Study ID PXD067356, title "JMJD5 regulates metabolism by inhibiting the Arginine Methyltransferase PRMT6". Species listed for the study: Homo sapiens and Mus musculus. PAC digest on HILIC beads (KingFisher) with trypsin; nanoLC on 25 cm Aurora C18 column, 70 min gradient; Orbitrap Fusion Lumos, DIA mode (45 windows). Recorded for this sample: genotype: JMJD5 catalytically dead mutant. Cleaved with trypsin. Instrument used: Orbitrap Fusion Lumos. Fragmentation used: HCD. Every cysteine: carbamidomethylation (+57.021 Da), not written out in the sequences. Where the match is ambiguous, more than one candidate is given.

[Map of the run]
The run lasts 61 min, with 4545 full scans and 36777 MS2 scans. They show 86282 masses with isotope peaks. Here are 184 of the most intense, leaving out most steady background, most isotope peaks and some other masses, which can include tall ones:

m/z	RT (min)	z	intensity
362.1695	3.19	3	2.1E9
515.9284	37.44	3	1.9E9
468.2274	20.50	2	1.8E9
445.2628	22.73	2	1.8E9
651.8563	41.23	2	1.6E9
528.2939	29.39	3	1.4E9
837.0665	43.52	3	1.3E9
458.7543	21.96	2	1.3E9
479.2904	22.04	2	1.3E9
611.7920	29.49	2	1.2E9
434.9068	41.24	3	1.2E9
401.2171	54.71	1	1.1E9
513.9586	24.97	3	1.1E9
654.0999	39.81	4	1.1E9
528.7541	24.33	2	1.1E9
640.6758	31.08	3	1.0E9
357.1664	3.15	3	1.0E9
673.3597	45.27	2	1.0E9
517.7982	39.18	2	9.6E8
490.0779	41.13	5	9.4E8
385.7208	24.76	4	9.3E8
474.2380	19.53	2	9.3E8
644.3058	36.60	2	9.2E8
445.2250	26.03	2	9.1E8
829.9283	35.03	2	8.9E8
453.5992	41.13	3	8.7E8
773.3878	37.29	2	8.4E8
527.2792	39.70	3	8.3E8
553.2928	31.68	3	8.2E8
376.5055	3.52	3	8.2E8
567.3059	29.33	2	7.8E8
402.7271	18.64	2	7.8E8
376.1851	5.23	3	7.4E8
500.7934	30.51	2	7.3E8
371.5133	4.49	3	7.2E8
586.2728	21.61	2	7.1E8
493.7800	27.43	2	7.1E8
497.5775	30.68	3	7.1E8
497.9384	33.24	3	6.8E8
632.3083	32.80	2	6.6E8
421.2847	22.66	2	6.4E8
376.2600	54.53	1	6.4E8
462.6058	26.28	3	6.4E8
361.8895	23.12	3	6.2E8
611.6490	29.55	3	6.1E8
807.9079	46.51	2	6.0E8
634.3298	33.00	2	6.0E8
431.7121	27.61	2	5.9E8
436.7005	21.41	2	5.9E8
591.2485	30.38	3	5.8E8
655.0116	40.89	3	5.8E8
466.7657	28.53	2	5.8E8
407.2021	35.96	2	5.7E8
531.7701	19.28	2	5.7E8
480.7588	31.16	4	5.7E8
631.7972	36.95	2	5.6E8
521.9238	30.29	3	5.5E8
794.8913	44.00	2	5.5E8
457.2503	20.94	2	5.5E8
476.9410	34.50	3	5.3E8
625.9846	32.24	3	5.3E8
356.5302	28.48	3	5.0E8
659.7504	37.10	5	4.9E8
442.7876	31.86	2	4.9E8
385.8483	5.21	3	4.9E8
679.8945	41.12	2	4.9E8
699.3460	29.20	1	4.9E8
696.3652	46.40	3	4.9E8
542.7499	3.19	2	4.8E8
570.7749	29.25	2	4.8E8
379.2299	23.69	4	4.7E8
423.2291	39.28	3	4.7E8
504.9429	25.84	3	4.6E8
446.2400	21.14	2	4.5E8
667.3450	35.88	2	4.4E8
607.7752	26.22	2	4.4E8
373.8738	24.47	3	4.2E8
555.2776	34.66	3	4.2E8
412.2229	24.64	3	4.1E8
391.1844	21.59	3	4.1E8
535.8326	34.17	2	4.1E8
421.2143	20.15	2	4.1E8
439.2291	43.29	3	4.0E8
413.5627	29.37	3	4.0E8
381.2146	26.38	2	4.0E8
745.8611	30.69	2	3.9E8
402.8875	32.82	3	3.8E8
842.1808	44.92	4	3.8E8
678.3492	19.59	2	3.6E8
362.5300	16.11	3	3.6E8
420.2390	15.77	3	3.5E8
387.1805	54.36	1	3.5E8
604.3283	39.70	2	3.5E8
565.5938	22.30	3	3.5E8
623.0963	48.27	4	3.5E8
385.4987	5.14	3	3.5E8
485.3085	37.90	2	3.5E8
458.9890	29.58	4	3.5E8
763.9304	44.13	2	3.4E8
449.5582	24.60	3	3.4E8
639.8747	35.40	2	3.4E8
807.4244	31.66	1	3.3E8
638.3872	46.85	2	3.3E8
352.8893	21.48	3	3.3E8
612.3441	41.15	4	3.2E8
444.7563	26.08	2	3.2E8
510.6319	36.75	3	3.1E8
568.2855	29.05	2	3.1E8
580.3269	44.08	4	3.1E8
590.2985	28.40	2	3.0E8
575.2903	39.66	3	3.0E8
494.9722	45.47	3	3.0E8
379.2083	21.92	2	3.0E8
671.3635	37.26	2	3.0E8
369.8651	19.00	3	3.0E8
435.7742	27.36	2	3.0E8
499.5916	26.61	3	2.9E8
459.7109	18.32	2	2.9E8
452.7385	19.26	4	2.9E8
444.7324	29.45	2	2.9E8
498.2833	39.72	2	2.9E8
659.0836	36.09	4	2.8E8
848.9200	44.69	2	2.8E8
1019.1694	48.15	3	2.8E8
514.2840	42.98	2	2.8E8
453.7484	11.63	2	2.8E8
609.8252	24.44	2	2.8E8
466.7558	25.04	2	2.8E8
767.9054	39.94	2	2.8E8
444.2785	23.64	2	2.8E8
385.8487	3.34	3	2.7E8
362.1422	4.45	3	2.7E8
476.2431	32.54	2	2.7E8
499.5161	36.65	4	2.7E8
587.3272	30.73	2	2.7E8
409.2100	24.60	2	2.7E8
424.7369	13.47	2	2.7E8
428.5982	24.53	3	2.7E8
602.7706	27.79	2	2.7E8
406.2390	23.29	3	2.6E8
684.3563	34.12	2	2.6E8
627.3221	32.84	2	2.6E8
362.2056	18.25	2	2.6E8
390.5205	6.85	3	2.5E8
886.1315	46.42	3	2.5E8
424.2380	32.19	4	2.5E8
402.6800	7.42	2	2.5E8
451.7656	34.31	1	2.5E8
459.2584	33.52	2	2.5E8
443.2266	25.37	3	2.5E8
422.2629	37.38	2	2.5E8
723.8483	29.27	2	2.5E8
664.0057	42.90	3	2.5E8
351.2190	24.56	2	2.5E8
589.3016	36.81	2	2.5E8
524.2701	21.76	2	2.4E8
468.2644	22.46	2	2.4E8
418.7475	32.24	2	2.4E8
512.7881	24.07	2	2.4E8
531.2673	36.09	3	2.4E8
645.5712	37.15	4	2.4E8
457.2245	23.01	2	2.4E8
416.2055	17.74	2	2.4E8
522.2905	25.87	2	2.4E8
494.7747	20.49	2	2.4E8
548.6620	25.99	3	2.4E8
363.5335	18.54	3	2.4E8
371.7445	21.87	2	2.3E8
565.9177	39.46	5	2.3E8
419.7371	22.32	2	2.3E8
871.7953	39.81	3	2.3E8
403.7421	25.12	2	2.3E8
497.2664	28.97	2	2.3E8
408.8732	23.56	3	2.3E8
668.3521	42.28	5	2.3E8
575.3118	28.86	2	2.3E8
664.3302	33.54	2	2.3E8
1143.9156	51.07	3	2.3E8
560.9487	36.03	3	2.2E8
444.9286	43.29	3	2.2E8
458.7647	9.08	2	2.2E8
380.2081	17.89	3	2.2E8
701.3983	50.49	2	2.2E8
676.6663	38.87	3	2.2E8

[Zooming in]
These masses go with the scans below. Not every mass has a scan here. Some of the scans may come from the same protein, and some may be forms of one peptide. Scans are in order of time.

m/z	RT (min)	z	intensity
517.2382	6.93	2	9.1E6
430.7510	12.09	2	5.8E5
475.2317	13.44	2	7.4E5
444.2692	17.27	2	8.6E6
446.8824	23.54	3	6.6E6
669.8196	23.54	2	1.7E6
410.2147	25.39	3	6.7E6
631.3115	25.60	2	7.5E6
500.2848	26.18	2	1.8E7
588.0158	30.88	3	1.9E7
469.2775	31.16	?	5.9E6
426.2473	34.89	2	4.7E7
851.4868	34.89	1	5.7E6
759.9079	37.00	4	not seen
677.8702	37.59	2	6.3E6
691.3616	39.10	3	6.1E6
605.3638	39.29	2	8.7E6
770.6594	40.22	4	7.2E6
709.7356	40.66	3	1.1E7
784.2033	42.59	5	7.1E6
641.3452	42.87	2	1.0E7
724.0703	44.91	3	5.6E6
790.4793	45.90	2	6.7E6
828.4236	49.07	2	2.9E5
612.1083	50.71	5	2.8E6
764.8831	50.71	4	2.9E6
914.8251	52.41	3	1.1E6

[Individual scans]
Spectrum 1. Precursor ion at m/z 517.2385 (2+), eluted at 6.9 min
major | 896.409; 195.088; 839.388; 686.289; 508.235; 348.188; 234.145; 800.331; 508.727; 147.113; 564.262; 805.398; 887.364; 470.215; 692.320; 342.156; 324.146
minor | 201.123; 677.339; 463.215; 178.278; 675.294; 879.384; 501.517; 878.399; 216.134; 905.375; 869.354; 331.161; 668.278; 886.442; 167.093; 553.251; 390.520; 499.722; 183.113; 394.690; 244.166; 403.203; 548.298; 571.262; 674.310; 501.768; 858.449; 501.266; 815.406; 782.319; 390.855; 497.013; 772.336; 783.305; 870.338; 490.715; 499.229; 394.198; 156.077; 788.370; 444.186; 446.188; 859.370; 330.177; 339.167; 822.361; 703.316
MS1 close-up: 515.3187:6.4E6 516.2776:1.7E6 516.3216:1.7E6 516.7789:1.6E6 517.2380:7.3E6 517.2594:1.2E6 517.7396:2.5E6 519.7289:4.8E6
Labelled peaks: y1 147.113, a2 167.093, b2 195.088, y2-H2O 216.134, y2 234.145, b3-H2O 324.146, y3-H2O 330.177, y3-NH3 331.161, b3 342.156, y3 348.188, b8 2+ 444.186, y4-NH3 446.188, y4 463.215, b4 470.215, precursor-H2O 2+ 508.235, precursor-NH3 2+ 508.727, b5-H2O 553.251, y5 564.262, b5 571.262, b6-H2O 668.278, y6-H2O 674.310, y6-NH3 675.294, b6 686.289, y6 692.320, a7 772.336, b7-H2O 782.319, b7-NH3 783.305, b7 800.331, y7-NH3 822.361, y7 839.388, a8 859.370, b8-H2O 869.354, b8-NH3 870.338, y8-H2O 878.399, y8-NH3 879.384, b8 887.364, y8 896.409
Peptide: HGFQTDNSK [99%]

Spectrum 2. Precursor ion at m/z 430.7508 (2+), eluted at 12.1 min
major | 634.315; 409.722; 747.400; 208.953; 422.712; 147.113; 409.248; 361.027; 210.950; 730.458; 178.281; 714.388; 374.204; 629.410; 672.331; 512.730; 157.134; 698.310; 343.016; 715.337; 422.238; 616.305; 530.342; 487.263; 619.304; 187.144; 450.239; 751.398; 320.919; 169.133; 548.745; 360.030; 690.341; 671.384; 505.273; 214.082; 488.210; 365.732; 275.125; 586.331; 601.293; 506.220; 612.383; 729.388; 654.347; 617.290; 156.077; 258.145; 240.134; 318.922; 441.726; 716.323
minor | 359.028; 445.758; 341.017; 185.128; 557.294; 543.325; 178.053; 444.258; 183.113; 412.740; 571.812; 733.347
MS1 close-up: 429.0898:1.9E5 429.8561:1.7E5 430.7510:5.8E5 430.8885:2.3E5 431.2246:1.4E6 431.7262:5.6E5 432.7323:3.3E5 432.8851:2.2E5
Labelled peaks: y1 147.113, b2-H2O 214.082, y2-NH3 258.145, y6 2+ 365.732, precursor-NH3 2+ 422.238, b4 487.263, y4 530.342, b5 586.331, y5-NH3 612.383, y5 629.410, b6 714.388, y6 730.458
Peptide: (+43.01)-STVRVQK [80%]; alternatively other [20%]

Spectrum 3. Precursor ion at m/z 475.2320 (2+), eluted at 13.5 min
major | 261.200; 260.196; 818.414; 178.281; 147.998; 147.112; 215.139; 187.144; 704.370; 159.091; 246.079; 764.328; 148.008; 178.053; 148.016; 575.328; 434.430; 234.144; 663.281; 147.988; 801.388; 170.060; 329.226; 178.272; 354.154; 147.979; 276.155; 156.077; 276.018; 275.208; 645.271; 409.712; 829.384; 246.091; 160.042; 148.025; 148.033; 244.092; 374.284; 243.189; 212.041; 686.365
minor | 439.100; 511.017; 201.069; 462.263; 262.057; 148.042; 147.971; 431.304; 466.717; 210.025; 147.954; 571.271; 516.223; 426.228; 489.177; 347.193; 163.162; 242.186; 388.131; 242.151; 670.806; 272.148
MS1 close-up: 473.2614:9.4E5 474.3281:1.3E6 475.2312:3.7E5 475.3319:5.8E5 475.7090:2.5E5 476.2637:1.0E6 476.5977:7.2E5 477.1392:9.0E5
Labelled peaks: y1 147.112, Imm-W 159.091, b2 246.091, y2 275.208, y6 2+ 409.712, precursor-NH3 2+ 466.717, b4 489.177, y4 575.328, y5-H2O 686.365, y5 704.370, y6-NH3 801.388, y6 818.414
Peptide: MNENWKK [99%]

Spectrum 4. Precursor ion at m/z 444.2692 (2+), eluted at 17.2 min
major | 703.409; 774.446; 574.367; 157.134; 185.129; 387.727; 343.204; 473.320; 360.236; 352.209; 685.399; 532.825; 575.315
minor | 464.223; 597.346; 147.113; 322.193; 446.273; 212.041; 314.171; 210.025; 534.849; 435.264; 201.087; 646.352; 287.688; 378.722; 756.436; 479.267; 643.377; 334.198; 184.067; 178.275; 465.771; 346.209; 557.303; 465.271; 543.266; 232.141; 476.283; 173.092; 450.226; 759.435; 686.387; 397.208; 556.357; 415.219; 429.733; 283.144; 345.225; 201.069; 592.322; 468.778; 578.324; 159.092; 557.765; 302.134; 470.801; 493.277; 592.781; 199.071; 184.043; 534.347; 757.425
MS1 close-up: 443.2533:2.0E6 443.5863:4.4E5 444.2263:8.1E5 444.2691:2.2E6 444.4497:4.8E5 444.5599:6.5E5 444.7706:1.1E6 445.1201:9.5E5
Labelled peaks: y1 147.113, a2 157.134, internal-AE-CO 173.092, b2 185.129, internal-AE 201.087, y5 2+ 287.688, internal-AET 302.134, b3 314.171, y6 2+ 352.209, y3 360.236, y7-H2O 2+ 378.722, y7 2+ 387.727, b4-H2O 397.208, b4 415.219, precursor-H2O 2+ 435.264, y4 473.320, y5-H2O 556.357, y5 574.367, y6-H2O 685.399, y6-NH3 686.387, y6 703.409, y7-H2O 756.436, y7-NH3 757.425, y7 774.446
Peptide: LAETLGRK [99%]

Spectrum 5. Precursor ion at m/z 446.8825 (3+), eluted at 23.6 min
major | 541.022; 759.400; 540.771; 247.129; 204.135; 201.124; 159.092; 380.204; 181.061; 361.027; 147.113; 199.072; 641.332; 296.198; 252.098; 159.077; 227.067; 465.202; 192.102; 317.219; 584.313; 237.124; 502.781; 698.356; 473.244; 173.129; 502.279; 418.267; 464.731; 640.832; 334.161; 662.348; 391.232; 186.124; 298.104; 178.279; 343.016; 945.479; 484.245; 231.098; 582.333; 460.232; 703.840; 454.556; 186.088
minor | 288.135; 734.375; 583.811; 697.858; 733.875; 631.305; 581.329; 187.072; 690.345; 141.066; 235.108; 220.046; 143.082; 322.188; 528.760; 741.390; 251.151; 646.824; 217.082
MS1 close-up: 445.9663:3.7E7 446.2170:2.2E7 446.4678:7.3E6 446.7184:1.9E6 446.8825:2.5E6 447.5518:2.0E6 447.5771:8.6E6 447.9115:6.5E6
Labelled peaks: y1 147.113, Imm-W 159.092, a2 237.124, y6 2+ 380.204, y7-NH3 2+ 464.731, y7 2+ 473.244, y8-H2O 2+ 528.760, y5 662.348, y6-H2O 741.390, y6 759.400, y7 945.479
Peptide: YTEWPTEREK [90%]

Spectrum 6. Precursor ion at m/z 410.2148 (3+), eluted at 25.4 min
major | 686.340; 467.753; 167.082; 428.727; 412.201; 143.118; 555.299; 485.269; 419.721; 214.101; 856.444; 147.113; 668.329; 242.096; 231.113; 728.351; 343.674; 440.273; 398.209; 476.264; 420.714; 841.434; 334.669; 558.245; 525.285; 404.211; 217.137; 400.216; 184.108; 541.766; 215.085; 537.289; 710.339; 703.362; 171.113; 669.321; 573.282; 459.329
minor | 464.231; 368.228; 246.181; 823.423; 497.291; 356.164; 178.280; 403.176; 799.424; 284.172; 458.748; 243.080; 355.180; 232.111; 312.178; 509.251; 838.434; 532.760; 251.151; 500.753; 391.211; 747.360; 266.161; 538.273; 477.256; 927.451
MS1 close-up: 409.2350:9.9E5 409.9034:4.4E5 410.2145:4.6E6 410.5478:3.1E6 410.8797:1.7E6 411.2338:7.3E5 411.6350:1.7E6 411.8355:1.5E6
Labelled peaks: internal-LG-CO 143.118, y1 147.113, internal-LG 171.113, a2 232.111, b2-H2O 242.096, b2-NH3 243.080, y2-H2O 266.161, y2 284.172, y5-H2O 2+ 334.669, y5 2+ 343.674, b3-H2O 355.180, b3-NH3 356.164, y6-H2O 2+ 391.211, y6 2+ 400.216, internal-MDR 403.176, precursor-H2O 3+ 404.211, b4-H2O 412.201, y7-H2O 2+ 419.721, y7 2+ 428.727, y3 440.273, b8-H2O 2+ 464.231, y8-H2O 2+ 476.264, y8 2+ 485.269, b5-H2O 525.285, b9-H2O 2+ 532.760, y4-H2O 537.289, y4-NH3 538.273, b9 2+ 541.766, y4 555.299, y5-H2O 668.329, y5 686.340, y6 799.424, y7-H2O 838.434, y7 856.444, b8-H2O 927.451
Peptide: QMLGIMDRHK [99%]

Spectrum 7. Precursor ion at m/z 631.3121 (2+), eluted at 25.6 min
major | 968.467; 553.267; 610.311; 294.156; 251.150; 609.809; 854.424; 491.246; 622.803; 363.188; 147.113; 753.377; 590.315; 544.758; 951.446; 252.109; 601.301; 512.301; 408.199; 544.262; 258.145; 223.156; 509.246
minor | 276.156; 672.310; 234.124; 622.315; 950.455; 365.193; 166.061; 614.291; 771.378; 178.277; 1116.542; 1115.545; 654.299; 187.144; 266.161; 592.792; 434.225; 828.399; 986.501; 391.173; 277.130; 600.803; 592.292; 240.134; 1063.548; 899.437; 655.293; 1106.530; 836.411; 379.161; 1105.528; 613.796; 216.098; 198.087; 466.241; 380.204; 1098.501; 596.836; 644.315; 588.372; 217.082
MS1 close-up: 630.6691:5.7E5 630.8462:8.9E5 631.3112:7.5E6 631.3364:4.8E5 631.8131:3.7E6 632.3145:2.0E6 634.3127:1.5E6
Labelled peaks: y1 147.113, internal-NT-H2O 198.087, internal-NT 216.098, internal-SE 217.082, internal-HN 252.109, y2-H2O 258.145, a2 266.161, y2 276.156, b2 294.156, y3 363.188, internal-NTY 379.161, a3 380.204, b3-NH3 391.173, b3 408.199, y4 434.225, y5 491.246, b4 509.246, y10-H2O 2+ 544.262, y10-NH3 2+ 544.758, y10 2+ 553.267, y6 590.315, precursor-NH3 2+ 622.803, a5 644.315, b5-H2O 654.299, b5 672.310, y7 753.377, b6 771.378, b7 828.399, y8-H2O 836.411, y8 854.424, b8 899.437, y9-H2O 950.455, y9-NH3 951.446, y9 968.467, y10 1105.528, y10 iso1 1106.530
Peptide: (+43.01)-LHNTYVGASEK [80%]; alternatively other [20%]

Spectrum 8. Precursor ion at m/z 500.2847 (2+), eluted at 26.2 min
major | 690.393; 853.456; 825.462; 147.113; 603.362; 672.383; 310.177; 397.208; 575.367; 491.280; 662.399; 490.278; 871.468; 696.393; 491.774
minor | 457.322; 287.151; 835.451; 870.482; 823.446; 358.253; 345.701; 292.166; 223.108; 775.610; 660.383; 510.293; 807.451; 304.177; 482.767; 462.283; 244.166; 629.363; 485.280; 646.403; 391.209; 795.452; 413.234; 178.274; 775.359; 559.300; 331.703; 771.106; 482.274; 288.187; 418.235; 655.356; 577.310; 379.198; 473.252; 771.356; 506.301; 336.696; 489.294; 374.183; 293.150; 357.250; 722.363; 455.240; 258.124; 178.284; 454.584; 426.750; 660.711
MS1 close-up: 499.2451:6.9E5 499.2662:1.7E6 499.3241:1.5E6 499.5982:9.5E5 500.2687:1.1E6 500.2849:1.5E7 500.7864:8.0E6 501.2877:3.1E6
Labelled peaks: y1 147.113, b2-NH3 287.151, y2-H2O 292.166, y2-NH3 293.150, b2 304.177, y2 310.177, b6-H2O 2+ 336.696, b6 2+ 345.701, b3-NH3 374.183, y3-H2O 379.198, b3 391.209, y3 397.208, y7-NH3 2+ 418.235, y7 2+ 426.750, a4 462.283, b4-NH3 473.252, b4 490.278, precursor-H2O 2+ 491.280, precursor-NH3 2+ 491.774, y4 510.293, a5 575.367, b5 603.362, a6 662.399, b6-H2O 672.383, b6 690.393, y6 696.393, a7 825.462, b7-H2O 835.451, b7 853.456
Peptide: FRSVISYK [99%]

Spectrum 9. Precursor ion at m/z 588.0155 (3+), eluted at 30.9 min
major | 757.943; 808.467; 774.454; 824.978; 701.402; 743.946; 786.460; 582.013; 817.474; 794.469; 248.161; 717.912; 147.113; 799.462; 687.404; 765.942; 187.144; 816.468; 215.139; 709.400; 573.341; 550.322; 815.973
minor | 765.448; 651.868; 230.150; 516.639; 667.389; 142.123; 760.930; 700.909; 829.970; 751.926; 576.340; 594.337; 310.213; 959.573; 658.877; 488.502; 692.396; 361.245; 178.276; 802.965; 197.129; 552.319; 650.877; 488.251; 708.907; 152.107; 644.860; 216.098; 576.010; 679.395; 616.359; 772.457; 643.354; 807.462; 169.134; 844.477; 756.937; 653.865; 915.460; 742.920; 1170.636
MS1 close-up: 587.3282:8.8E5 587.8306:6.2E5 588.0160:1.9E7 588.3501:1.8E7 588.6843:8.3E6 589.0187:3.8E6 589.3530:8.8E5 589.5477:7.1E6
Labelled peaks: y1 147.113, a2 187.144, b2-H2O 197.129, b2 215.139, y2-H2O 230.150, y2 248.161, b3-H2O 310.213, y3 361.245, y13 3+ 516.639, y14 3+ 550.322, b9 2+ 552.319, b5 576.340, precursor-H2O 3+ 582.013, b11-NH3 2+ 643.354, b11 2+ 651.868, y11-NH3 2+ 658.877, y11 2+ 667.389, b12-H2O 2+ 692.396, b12 2+ 701.402, y12-H2O 2+ 708.907, y12-NH3 2+ 709.400, y12 2+ 717.912, b13 2+ 757.943, y13-H2O 2+ 765.448, y13-NH3 2+ 765.942, y13 2+ 774.454, b14-H2O 2+ 799.462, b14 2+ 808.467, y14-H2O 2+ 815.973, y14-NH3 2+ 816.468, y14 2+ 824.978
Peptide: LTLTFNRTRQAVITK [99%]

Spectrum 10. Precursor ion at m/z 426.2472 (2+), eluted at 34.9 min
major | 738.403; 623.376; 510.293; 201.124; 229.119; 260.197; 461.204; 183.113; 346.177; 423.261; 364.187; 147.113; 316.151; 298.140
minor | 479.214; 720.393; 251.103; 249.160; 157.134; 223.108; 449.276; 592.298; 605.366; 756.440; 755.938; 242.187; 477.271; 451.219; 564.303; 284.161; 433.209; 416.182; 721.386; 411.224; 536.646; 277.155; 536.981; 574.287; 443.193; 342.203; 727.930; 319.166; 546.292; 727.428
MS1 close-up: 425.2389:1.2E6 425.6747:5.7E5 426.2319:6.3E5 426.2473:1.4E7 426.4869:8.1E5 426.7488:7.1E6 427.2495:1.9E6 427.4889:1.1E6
Labelled peaks: y1 147.113, a2 201.124, internal-SY-CO 223.108, b2 229.119, y2-H2O 242.187, internal-YI-CO 249.160, internal-SY 251.103, y2 260.197, internal-YI 277.155, internal-DLS-H2O 298.140, internal-DLS 316.151, b3 342.203, internal-LSY-H2O 346.177, internal-LSY 364.187, b4-H2O 411.224, y3 423.261, internal-LSYI 477.271, internal-DLSY 479.214, y4 510.293, a5 564.303, b5-H2O 574.287, b5 592.298, y5-H2O 605.366, y5 623.376, y6-H2O 720.393, y6 738.403
Peptide: LDLSYIK [99%]

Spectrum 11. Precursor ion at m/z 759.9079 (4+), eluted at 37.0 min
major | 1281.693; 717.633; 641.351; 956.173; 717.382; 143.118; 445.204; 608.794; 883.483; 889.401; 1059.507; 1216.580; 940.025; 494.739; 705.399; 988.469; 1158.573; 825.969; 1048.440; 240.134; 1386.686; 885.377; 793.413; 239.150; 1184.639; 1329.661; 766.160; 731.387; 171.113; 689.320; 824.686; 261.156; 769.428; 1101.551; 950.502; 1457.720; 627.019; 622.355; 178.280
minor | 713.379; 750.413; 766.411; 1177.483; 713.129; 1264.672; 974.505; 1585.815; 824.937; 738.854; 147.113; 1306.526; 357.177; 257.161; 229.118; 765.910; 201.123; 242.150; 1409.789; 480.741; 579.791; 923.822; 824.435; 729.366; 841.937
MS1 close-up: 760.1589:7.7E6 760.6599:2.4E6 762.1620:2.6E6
Labelled peaks: a2 143.118, y1 147.113, b2 171.113, internal-LS 201.123, internal-LD 229.118, internal-IQ 242.150, internal-QK 257.161, y2 261.156, internal-DIQ 357.177, b12 2+ 579.791, y5 622.355, y16 3+ 627.019, y11 2+ 641.351, y12 2+ 705.399, b21 3+ 717.382, y6 750.413, y13 2+ 769.428, y14 2+ 825.969, y15 2+ 883.483, y25 3+ 923.822, y16 2+ 940.025, y26 3+ 956.173, y8 974.505, b11 1059.507, b12 1158.573, y10 1184.639, y11-NH3 1264.672, y11 1281.693, b14 1386.686, y12 1409.789
Peptide: GLPTGRSSTSDVLDIQKPPLSHQTFLNK [99%]

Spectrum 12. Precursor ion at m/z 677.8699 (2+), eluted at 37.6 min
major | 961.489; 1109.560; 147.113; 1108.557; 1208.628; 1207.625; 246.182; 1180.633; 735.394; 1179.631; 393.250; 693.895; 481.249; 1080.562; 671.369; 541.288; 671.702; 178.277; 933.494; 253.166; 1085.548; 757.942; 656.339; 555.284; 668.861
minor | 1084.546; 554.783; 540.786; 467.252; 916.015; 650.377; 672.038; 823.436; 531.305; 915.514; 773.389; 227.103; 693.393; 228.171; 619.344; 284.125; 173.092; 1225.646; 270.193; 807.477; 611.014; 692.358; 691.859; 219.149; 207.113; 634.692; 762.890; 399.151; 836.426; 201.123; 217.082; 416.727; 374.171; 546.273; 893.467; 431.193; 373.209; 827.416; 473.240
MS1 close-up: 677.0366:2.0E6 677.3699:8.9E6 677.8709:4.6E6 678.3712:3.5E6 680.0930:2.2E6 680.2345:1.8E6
Labelled peaks: y1 147.113, internal-PE 227.103, y2-H2O 228.171, y2 246.182, b2-NH3 253.166, b2 270.193, internal-GPE 284.125, internal-PEF 374.171, y3 393.250, b7 2+ 416.727, internal-FGPE 431.193, internal-PEFV 473.240, b8 2+ 481.249, b4 531.305, b9-NH3 2+ 546.273, b9 2+ 554.783, b9 2+ iso1 555.284, y5 619.344, precursor-NH3 2+ 668.861, b6 735.394, y7 823.436, a8 933.494, b8 961.489, a9 1080.562, y9 1084.546, y9 iso1 1085.548, b9 1108.557, b9 iso1 1109.560, a10 1179.631, a10 iso1 1180.633, b10 1207.625, b10 iso1 1208.628
Peptide: LRNFFGPEFVK with an M+1 precursor [99%]

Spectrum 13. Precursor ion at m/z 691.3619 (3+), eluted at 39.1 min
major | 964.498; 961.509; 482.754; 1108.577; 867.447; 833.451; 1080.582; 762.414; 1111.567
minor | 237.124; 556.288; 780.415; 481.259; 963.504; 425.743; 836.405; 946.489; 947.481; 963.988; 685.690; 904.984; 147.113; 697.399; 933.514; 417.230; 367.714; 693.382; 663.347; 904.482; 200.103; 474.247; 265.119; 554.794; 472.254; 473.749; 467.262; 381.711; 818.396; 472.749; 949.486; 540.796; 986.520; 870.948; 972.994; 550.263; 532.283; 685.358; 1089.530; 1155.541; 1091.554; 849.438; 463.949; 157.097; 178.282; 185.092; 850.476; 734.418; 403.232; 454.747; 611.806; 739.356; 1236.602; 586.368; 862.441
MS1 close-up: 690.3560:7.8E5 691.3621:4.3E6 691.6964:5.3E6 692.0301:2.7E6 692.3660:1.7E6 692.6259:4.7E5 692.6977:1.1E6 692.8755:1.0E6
Labelled peaks: y1 147.113, internal-PS-CO 157.097, internal-PS 185.092, internal-AQ 200.103, a2 237.124, b2 265.119, b6 2+ 381.711, b7 2+ 417.230, b8-H2O 2+ 472.254, b8-NH3 2+ 472.749, y8-H2O 2+ 473.749, y8-H2O 2+ iso1 474.247, b8 2+ 481.259, y8 2+ 482.754, b4 550.263, b9 2+ 554.794, y9 2+ 556.288, y10-NH3 2+ 611.806, b5 663.347, precursor-H2O 3+ 685.358, precursor-NH3 3+ 685.690, y5 693.382, a6 734.418, b6 762.414, y6 780.415, b7 833.451, y7-H2O 849.438, y7 867.447, y15 2+ 904.482, y15 2+ iso1 904.984, a8 933.514, y8-H2O 946.489, y8-NH3 947.481, b8 961.509, y8 964.498, a9 1080.582, b9-NH3 1091.554, b9 1108.577, y9 1111.567
Peptide: TYERLVAQFPSSGRFWK [99%]

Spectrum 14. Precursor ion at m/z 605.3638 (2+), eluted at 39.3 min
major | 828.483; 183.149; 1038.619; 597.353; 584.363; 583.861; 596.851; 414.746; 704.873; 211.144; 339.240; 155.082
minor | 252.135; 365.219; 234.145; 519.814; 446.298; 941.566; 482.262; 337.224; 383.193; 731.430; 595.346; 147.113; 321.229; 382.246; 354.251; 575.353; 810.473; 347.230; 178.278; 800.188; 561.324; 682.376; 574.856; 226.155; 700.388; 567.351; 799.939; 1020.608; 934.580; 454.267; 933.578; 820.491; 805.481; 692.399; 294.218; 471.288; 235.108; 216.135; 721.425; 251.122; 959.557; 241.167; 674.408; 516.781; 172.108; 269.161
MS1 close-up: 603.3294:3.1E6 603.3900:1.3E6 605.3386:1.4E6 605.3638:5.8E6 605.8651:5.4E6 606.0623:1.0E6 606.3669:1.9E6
Labelled peaks: y1 147.113, internal-PG 155.082, b1 172.108, internal-PI-CO 183.149, internal-PI 211.144, y2-H2O 216.135, y2 234.145, a2 241.167, b2-NH3 252.135, b2 269.161, y3 347.230, a3 354.251, b3-NH3 365.219, b3 382.246, internal-PGID 383.193, y8 2+ 414.746, y4 446.298, y9 2+ 471.288, internal-PGIDV 482.262, y10 2+ 519.814, y5 561.324, internal-PGIDVL 595.346, precursor-NH3 2+ 596.851, precursor-NH3 2+ iso1 597.353, y6 674.408, y7 731.430, y8-H2O 810.473, y8 828.483, y9 941.566, b9-NH3 959.557, y10-H2O 1020.608, y10 1038.619
Peptide: (+43.01)-KPIPGIDVLSK [90%]

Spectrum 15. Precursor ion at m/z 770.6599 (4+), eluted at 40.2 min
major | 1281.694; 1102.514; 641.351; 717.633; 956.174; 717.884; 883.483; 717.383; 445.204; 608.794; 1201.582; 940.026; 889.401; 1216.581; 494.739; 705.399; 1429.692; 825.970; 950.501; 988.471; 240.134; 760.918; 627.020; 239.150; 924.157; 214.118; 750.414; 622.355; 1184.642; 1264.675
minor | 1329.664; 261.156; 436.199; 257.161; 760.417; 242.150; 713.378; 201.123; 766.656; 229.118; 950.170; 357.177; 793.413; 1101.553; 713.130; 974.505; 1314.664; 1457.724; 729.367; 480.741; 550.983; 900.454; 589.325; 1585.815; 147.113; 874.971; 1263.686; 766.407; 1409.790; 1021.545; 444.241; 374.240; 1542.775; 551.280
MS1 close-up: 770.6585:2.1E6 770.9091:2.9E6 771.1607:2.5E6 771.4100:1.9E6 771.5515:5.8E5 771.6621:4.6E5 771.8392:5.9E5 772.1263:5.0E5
Compared with scan 11, the neutral mass is about 43.01 Da heavier. Shared peaks include that scan's y11 2+, y12, y12 2+, y14 2+, y15 2+, y16 2+, y16 3+ and y26 3+. Shifted by that mass: that scan's b2 to 214.118, b11 to 1102.514, b12 to 1201.582, b14 to 1429.692.
Labelled peaks: y1 147.113, internal-LS 201.123, b2 214.118, internal-LD 229.118, internal-IQ 242.150, internal-QK 257.161, y2 261.156, internal-DIQ 357.177, y3 374.240, y7 2+ 444.241, y14 3+ 550.983, y15 3+ 589.325, y5 622.355, y16 3+ 627.020, y11 2+ 641.351, y12 2+ 705.399, y26 4+ 717.383, y26 4+ iso1 717.633, y26 4+ iso2 717.884, y6 750.414, y13-H2O 2+ 760.417, y13-NH3 2+ 760.918, precursor-NH3 4+ 766.407, precursor-NH3 4+ iso1 766.656, y14 2+ 825.970, y15-NH3 2+ 874.971, y15 2+ 883.483, b9 900.454, y16 2+ 940.026, y26 3+ 956.174, y8 974.505, b11 1102.514, y10 1184.642, b12 1201.582, y11-H2O 1263.686, y11-NH3 1264.675, y11 1281.694, b13 1314.664, y12 1409.790, b14 1429.692, b15 1542.775
Peptide: (+43.01)-GLPTGRSSTSDVLDIQKPPLSHQTFLNK [50%]; alternatively other [50%]

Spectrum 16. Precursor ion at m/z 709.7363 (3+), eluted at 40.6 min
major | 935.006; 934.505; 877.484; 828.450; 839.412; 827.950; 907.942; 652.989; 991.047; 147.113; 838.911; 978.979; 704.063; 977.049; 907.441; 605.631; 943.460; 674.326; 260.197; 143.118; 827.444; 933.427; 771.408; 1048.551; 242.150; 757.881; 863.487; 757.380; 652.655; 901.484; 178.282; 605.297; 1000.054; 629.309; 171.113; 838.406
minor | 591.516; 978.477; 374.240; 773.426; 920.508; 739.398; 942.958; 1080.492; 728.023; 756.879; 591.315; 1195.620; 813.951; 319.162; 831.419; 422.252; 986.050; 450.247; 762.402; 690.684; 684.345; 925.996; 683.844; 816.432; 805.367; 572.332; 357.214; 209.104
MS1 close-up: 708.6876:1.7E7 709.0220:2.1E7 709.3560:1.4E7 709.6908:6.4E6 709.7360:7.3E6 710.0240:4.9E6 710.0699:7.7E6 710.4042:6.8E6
Labelled peaks: y1 147.113, y2 260.197, y3-NH3 357.214, y3 374.240, precursor-NH3 3+ 704.063, b13-H2O 2+ 762.402, b13 2+ 771.408, b7 816.432, b14 2+ 827.950, b14 2+ iso1 828.450, b15 2+ 877.484, b16-NH3 2+ 925.996, b16 2+ 934.505, b16 2+ iso1 935.006, y17-H2O 2+ 977.049, y17 2+ 986.050, b17 2+ 991.047
Peptide: RWSIVSSPEREITLVNLK [90%]

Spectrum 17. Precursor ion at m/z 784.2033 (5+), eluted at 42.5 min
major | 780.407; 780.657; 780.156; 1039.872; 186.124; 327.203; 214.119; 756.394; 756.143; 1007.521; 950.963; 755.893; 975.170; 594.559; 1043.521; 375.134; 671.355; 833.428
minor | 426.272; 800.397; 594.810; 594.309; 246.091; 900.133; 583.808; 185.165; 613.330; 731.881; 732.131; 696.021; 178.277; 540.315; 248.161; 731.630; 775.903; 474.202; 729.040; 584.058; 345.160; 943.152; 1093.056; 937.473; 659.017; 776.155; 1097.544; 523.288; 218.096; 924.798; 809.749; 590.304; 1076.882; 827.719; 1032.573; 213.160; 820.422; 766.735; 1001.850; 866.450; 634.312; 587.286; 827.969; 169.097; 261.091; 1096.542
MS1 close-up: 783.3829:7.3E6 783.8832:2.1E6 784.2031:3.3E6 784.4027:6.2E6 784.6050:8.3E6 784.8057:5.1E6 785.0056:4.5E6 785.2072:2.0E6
Labelled peaks: internal-VI-CO 185.165, a2 186.124, internal-VI 213.160, b2 214.119, internal-NM-CO 218.096, internal-NM 246.091, y2 248.161, internal-ME 261.091, b3 327.203, internal-VNM 345.160, internal-NME 375.134, b4 426.272, internal-VNME 474.202, b5-NH3 523.288, b5 540.315, y18 3+ 634.312, b6 671.355, y20 3+ 696.021, y21 3+ 729.040, y22 3+ 766.735, b7 800.397, y23 3+ 809.749, y24 3+ 833.428, b24 3+ 866.450, y26 3+ 900.133, y18 2+ 950.963, y28 3+ 975.170, y29 3+ 1007.521, y30 3+ 1039.872, y20 2+ 1043.521, y21 2+ 1093.056
Peptide: NVIVNMEPPPQTVAELVGKPSHQMSRSDAESLAGVTK [90%]

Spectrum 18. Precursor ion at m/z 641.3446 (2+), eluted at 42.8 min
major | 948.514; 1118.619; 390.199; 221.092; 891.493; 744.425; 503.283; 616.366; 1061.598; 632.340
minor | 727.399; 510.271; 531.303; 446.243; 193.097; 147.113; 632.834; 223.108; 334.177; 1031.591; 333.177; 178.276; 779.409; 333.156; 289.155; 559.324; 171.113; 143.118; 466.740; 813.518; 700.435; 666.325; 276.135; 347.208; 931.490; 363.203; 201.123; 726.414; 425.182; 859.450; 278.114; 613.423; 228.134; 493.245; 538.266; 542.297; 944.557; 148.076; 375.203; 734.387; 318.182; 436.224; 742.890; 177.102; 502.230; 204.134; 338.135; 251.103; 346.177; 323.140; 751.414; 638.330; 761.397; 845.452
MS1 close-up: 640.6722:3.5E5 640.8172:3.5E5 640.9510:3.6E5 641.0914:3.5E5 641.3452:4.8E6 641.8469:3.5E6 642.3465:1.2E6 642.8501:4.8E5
Labelled peaks: internal-GL-CO 143.118, y1 147.113, internal-GL 171.113, a2 193.097, b2 221.092, internal-GLG 228.134, internal-FQ 276.135, internal-LGF 318.182, internal-GFQ 333.156, y3 333.177, b3 334.177, internal-GLGF 375.203, y4 390.199, internal-LGFQ 446.243, y5 503.283, a5 510.271, y10 2+ 531.303, b5 538.266, y6 616.366, precursor-H2O 2+ 632.340, precursor-NH3 2+ 632.834, a6 638.330, b6 666.325, y7-H2O 726.414, y7-NH3 727.399, y7 744.425, a7 751.414, b7-H2O 761.397, b7 779.409, y8 891.493, y9 948.514, y10 1061.598, y11 1118.619
Peptide: YGLGFQIIGGEK [99%]

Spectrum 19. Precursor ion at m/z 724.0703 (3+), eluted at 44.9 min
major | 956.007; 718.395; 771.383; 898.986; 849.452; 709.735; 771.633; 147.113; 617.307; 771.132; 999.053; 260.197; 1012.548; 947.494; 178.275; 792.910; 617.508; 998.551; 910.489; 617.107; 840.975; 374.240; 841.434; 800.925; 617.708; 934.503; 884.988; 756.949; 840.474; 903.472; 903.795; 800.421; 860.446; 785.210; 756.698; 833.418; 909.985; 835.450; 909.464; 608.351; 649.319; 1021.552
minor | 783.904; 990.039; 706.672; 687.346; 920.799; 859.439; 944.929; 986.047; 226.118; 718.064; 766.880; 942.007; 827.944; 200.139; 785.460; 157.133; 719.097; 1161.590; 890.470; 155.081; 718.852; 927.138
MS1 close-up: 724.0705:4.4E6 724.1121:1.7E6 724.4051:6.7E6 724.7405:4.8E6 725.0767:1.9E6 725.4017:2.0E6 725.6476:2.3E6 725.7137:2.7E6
Labelled peaks: none made
Peptide: no peptide assigned

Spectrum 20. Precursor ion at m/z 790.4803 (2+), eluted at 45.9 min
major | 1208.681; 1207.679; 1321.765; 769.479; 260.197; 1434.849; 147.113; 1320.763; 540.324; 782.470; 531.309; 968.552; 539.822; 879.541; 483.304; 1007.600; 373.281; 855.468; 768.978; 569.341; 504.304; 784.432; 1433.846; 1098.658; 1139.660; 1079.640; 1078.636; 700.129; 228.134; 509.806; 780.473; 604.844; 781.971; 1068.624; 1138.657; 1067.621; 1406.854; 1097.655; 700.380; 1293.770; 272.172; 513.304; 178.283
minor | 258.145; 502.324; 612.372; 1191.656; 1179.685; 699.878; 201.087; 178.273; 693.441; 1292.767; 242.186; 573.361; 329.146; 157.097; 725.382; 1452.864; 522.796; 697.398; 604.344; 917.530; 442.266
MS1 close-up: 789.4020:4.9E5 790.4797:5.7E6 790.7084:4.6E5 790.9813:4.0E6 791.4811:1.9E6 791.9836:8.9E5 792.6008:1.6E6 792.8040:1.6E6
Labelled peaks: y1 147.113, b1 157.097, internal-AE 201.087, b2 228.134, y2-H2O 242.186, y2 260.197, internal-QAE 329.146, y3 373.281, b4 483.304, y4 502.324, b9 2+ 504.304, b10-NH3 2+ 531.309, b10 2+ 539.822, y10-H2O 2+ 540.324, y5 573.361, b11 2+ 604.344, b6 693.441, b7 780.473, precursor-NH3 2+ 781.971, y7-H2O 782.470, b8 879.541, b9 1007.600, b10 1078.636, y10-H2O 1079.640, y10 1097.655, a11 1179.685, b11 1207.679, b11 iso1 1208.681, a12 1292.767, a12 iso1 1293.770, b12 1320.763, b13 1433.846
Peptide: (+43.01)-LAVRPLSVQAEILK [75%]; alternatively other [25%]

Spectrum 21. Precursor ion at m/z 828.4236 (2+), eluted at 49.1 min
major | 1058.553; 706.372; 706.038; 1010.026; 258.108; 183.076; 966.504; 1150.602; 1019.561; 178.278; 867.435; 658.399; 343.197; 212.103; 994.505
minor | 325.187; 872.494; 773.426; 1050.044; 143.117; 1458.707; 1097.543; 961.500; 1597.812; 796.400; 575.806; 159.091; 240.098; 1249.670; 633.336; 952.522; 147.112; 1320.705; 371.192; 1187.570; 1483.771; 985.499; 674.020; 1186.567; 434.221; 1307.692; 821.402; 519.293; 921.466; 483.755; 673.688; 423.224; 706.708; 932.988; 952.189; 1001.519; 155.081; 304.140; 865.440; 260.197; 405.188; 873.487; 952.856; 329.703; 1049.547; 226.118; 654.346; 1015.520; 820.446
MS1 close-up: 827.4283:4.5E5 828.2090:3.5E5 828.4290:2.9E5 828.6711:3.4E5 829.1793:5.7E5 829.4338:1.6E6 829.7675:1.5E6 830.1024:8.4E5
Labelled peaks: none made
Peptide: not identified

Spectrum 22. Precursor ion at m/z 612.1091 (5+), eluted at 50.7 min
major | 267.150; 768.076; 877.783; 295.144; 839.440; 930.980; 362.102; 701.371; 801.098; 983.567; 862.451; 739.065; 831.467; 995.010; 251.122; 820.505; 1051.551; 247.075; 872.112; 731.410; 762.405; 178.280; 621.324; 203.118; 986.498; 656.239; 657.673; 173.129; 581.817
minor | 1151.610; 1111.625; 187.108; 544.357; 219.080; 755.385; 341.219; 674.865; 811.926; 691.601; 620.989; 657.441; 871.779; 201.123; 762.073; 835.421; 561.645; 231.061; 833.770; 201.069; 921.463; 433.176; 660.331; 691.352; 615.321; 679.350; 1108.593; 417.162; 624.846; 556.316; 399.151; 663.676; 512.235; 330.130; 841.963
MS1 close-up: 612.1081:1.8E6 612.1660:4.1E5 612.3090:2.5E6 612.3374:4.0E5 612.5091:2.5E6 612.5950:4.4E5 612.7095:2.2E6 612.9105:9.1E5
Labelled peaks: internal-SL-CO 173.129, internal-VS 187.108, internal-SL 201.123, internal-MD-CO 219.080, internal-DD 231.061, internal-MD 247.075, a2 267.150, b2 295.144, internal-DDV 330.130, internal-MDD 362.102, internal-DDVS 417.162, y4 544.357, y8 2+ 556.316, y14 3+ 620.989, y14 3+ iso1 621.324, y9 2+ 624.846, b5 656.239, y5 657.441, y15 3+ 663.676, y16 3+ 701.371, y17 3+ 739.065, y11 2+ 755.385, y18 3+ 768.076, y19 3+ 801.098, y12 2+ 811.926, y6 820.505, y20 3+ 839.440, y13 2+ 862.451, y21 3+ 877.783, y22 3+ 921.463, y14 2+ 930.980, y7 983.567, y15-NH3 2+ 986.498, y15 2+ 995.010, y16 2+ 1051.551, y8 1111.625, y18 2+ 1151.610
Peptide: FFMDDVSLIQHTLTCHQYYLQLRK [99%]

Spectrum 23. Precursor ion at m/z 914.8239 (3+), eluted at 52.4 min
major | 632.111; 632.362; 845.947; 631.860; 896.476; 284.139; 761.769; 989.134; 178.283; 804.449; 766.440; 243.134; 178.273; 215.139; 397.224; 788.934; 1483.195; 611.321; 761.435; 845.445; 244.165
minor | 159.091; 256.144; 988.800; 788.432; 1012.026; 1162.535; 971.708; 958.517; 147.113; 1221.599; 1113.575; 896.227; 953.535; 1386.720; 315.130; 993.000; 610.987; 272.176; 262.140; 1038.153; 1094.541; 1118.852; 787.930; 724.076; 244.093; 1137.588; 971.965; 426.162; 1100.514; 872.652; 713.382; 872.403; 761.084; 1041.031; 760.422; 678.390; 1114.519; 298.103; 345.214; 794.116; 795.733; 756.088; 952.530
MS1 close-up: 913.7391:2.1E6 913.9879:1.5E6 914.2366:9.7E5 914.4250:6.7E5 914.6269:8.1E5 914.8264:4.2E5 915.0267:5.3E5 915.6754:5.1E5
Labelled peaks: none made
Peptide: no peptide assigned

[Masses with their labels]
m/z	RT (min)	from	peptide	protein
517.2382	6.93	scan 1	HGFQTDNSK	PTPN13
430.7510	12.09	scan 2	(+43.01)-STVRVQK (uncertain)	DHX8, if the peptide is right
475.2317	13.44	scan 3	MNENWKK	FAM133B (or a close relative)
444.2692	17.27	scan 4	LAETLGRK	LIMS1
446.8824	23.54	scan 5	YTEWPTEREK	ARHGEF12
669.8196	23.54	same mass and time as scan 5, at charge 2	YTEWPTEREK	ARHGEF12
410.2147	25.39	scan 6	QMLGIMDRHK	DHX8
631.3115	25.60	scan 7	(+43.01)-LHNTYVGASEK (uncertain)	PTPN13, if the peptide is right
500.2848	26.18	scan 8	FRSVISYK	ATP5F1C
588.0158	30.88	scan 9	LTLTFNRTRQAVITK	ATP5F1C
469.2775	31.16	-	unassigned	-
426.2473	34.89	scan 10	LDLSYIK	PTPN13
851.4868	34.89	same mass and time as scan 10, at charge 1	LDLSYIK	PTPN13
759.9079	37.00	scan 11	GLPTGRSSTSDVLDIQKPPLSHQTFLNK	PTPN13
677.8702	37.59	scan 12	LRNFFGPEFVK with an M+1 precursor	PTPN13
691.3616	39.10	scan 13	TYERLVAQFPSSGRFWK	CSTF3
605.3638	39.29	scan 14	(+43.01)-KPIPGIDVLSK	PTPN13
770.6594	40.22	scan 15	(+43.01)-GLPTGRSSTSDVLDIQKPPLSHQTFLNK (uncertain)	PTPN13, if the peptide is right
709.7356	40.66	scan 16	RWSIVSSPEREITLVNLK	PTPN13
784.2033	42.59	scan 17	NVIVNMEPPPQTVAELVGKPSHQMSRSDAESLAGVTK	PTPN13
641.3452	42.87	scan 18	YGLGFQIIGGEK	PTPN13
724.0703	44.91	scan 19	unassigned	-
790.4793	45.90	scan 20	(+43.01)-LAVRPLSVQAEILK (uncertain)	PTPN13, if the peptide is right
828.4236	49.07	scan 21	unassigned	-
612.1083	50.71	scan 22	FFMDDVSLIQHTLTCHQYYLQLRK	PTPN13
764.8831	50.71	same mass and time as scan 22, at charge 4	FFMDDVSLIQHTLTCHQYYLQLRK	PTPN13
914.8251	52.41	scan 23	unassigned	-

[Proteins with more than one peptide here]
- Scans 1, 10, 11, 12, 14, 16, 17, 18 and 22: 9 peptides of Tyrosine-protein phosphatase non-receptor type 13 (PTPN13, Q12923). These scans cover residues 208-235, 285-295, 535-545, 662-685, 738-744, 844-852, 984-1020, 1080-1097 and 1102-1113 of its 2485 residues. Scans 7, 15 and 20 may belong here too.
- Scans 8 and 9: 2 peptides of ATP synthase F(1) complex subunit gamma, mitochondrial (ATP5F1C, P36542). These scans cover residues 190-197 and 271-285 of its 298 residues.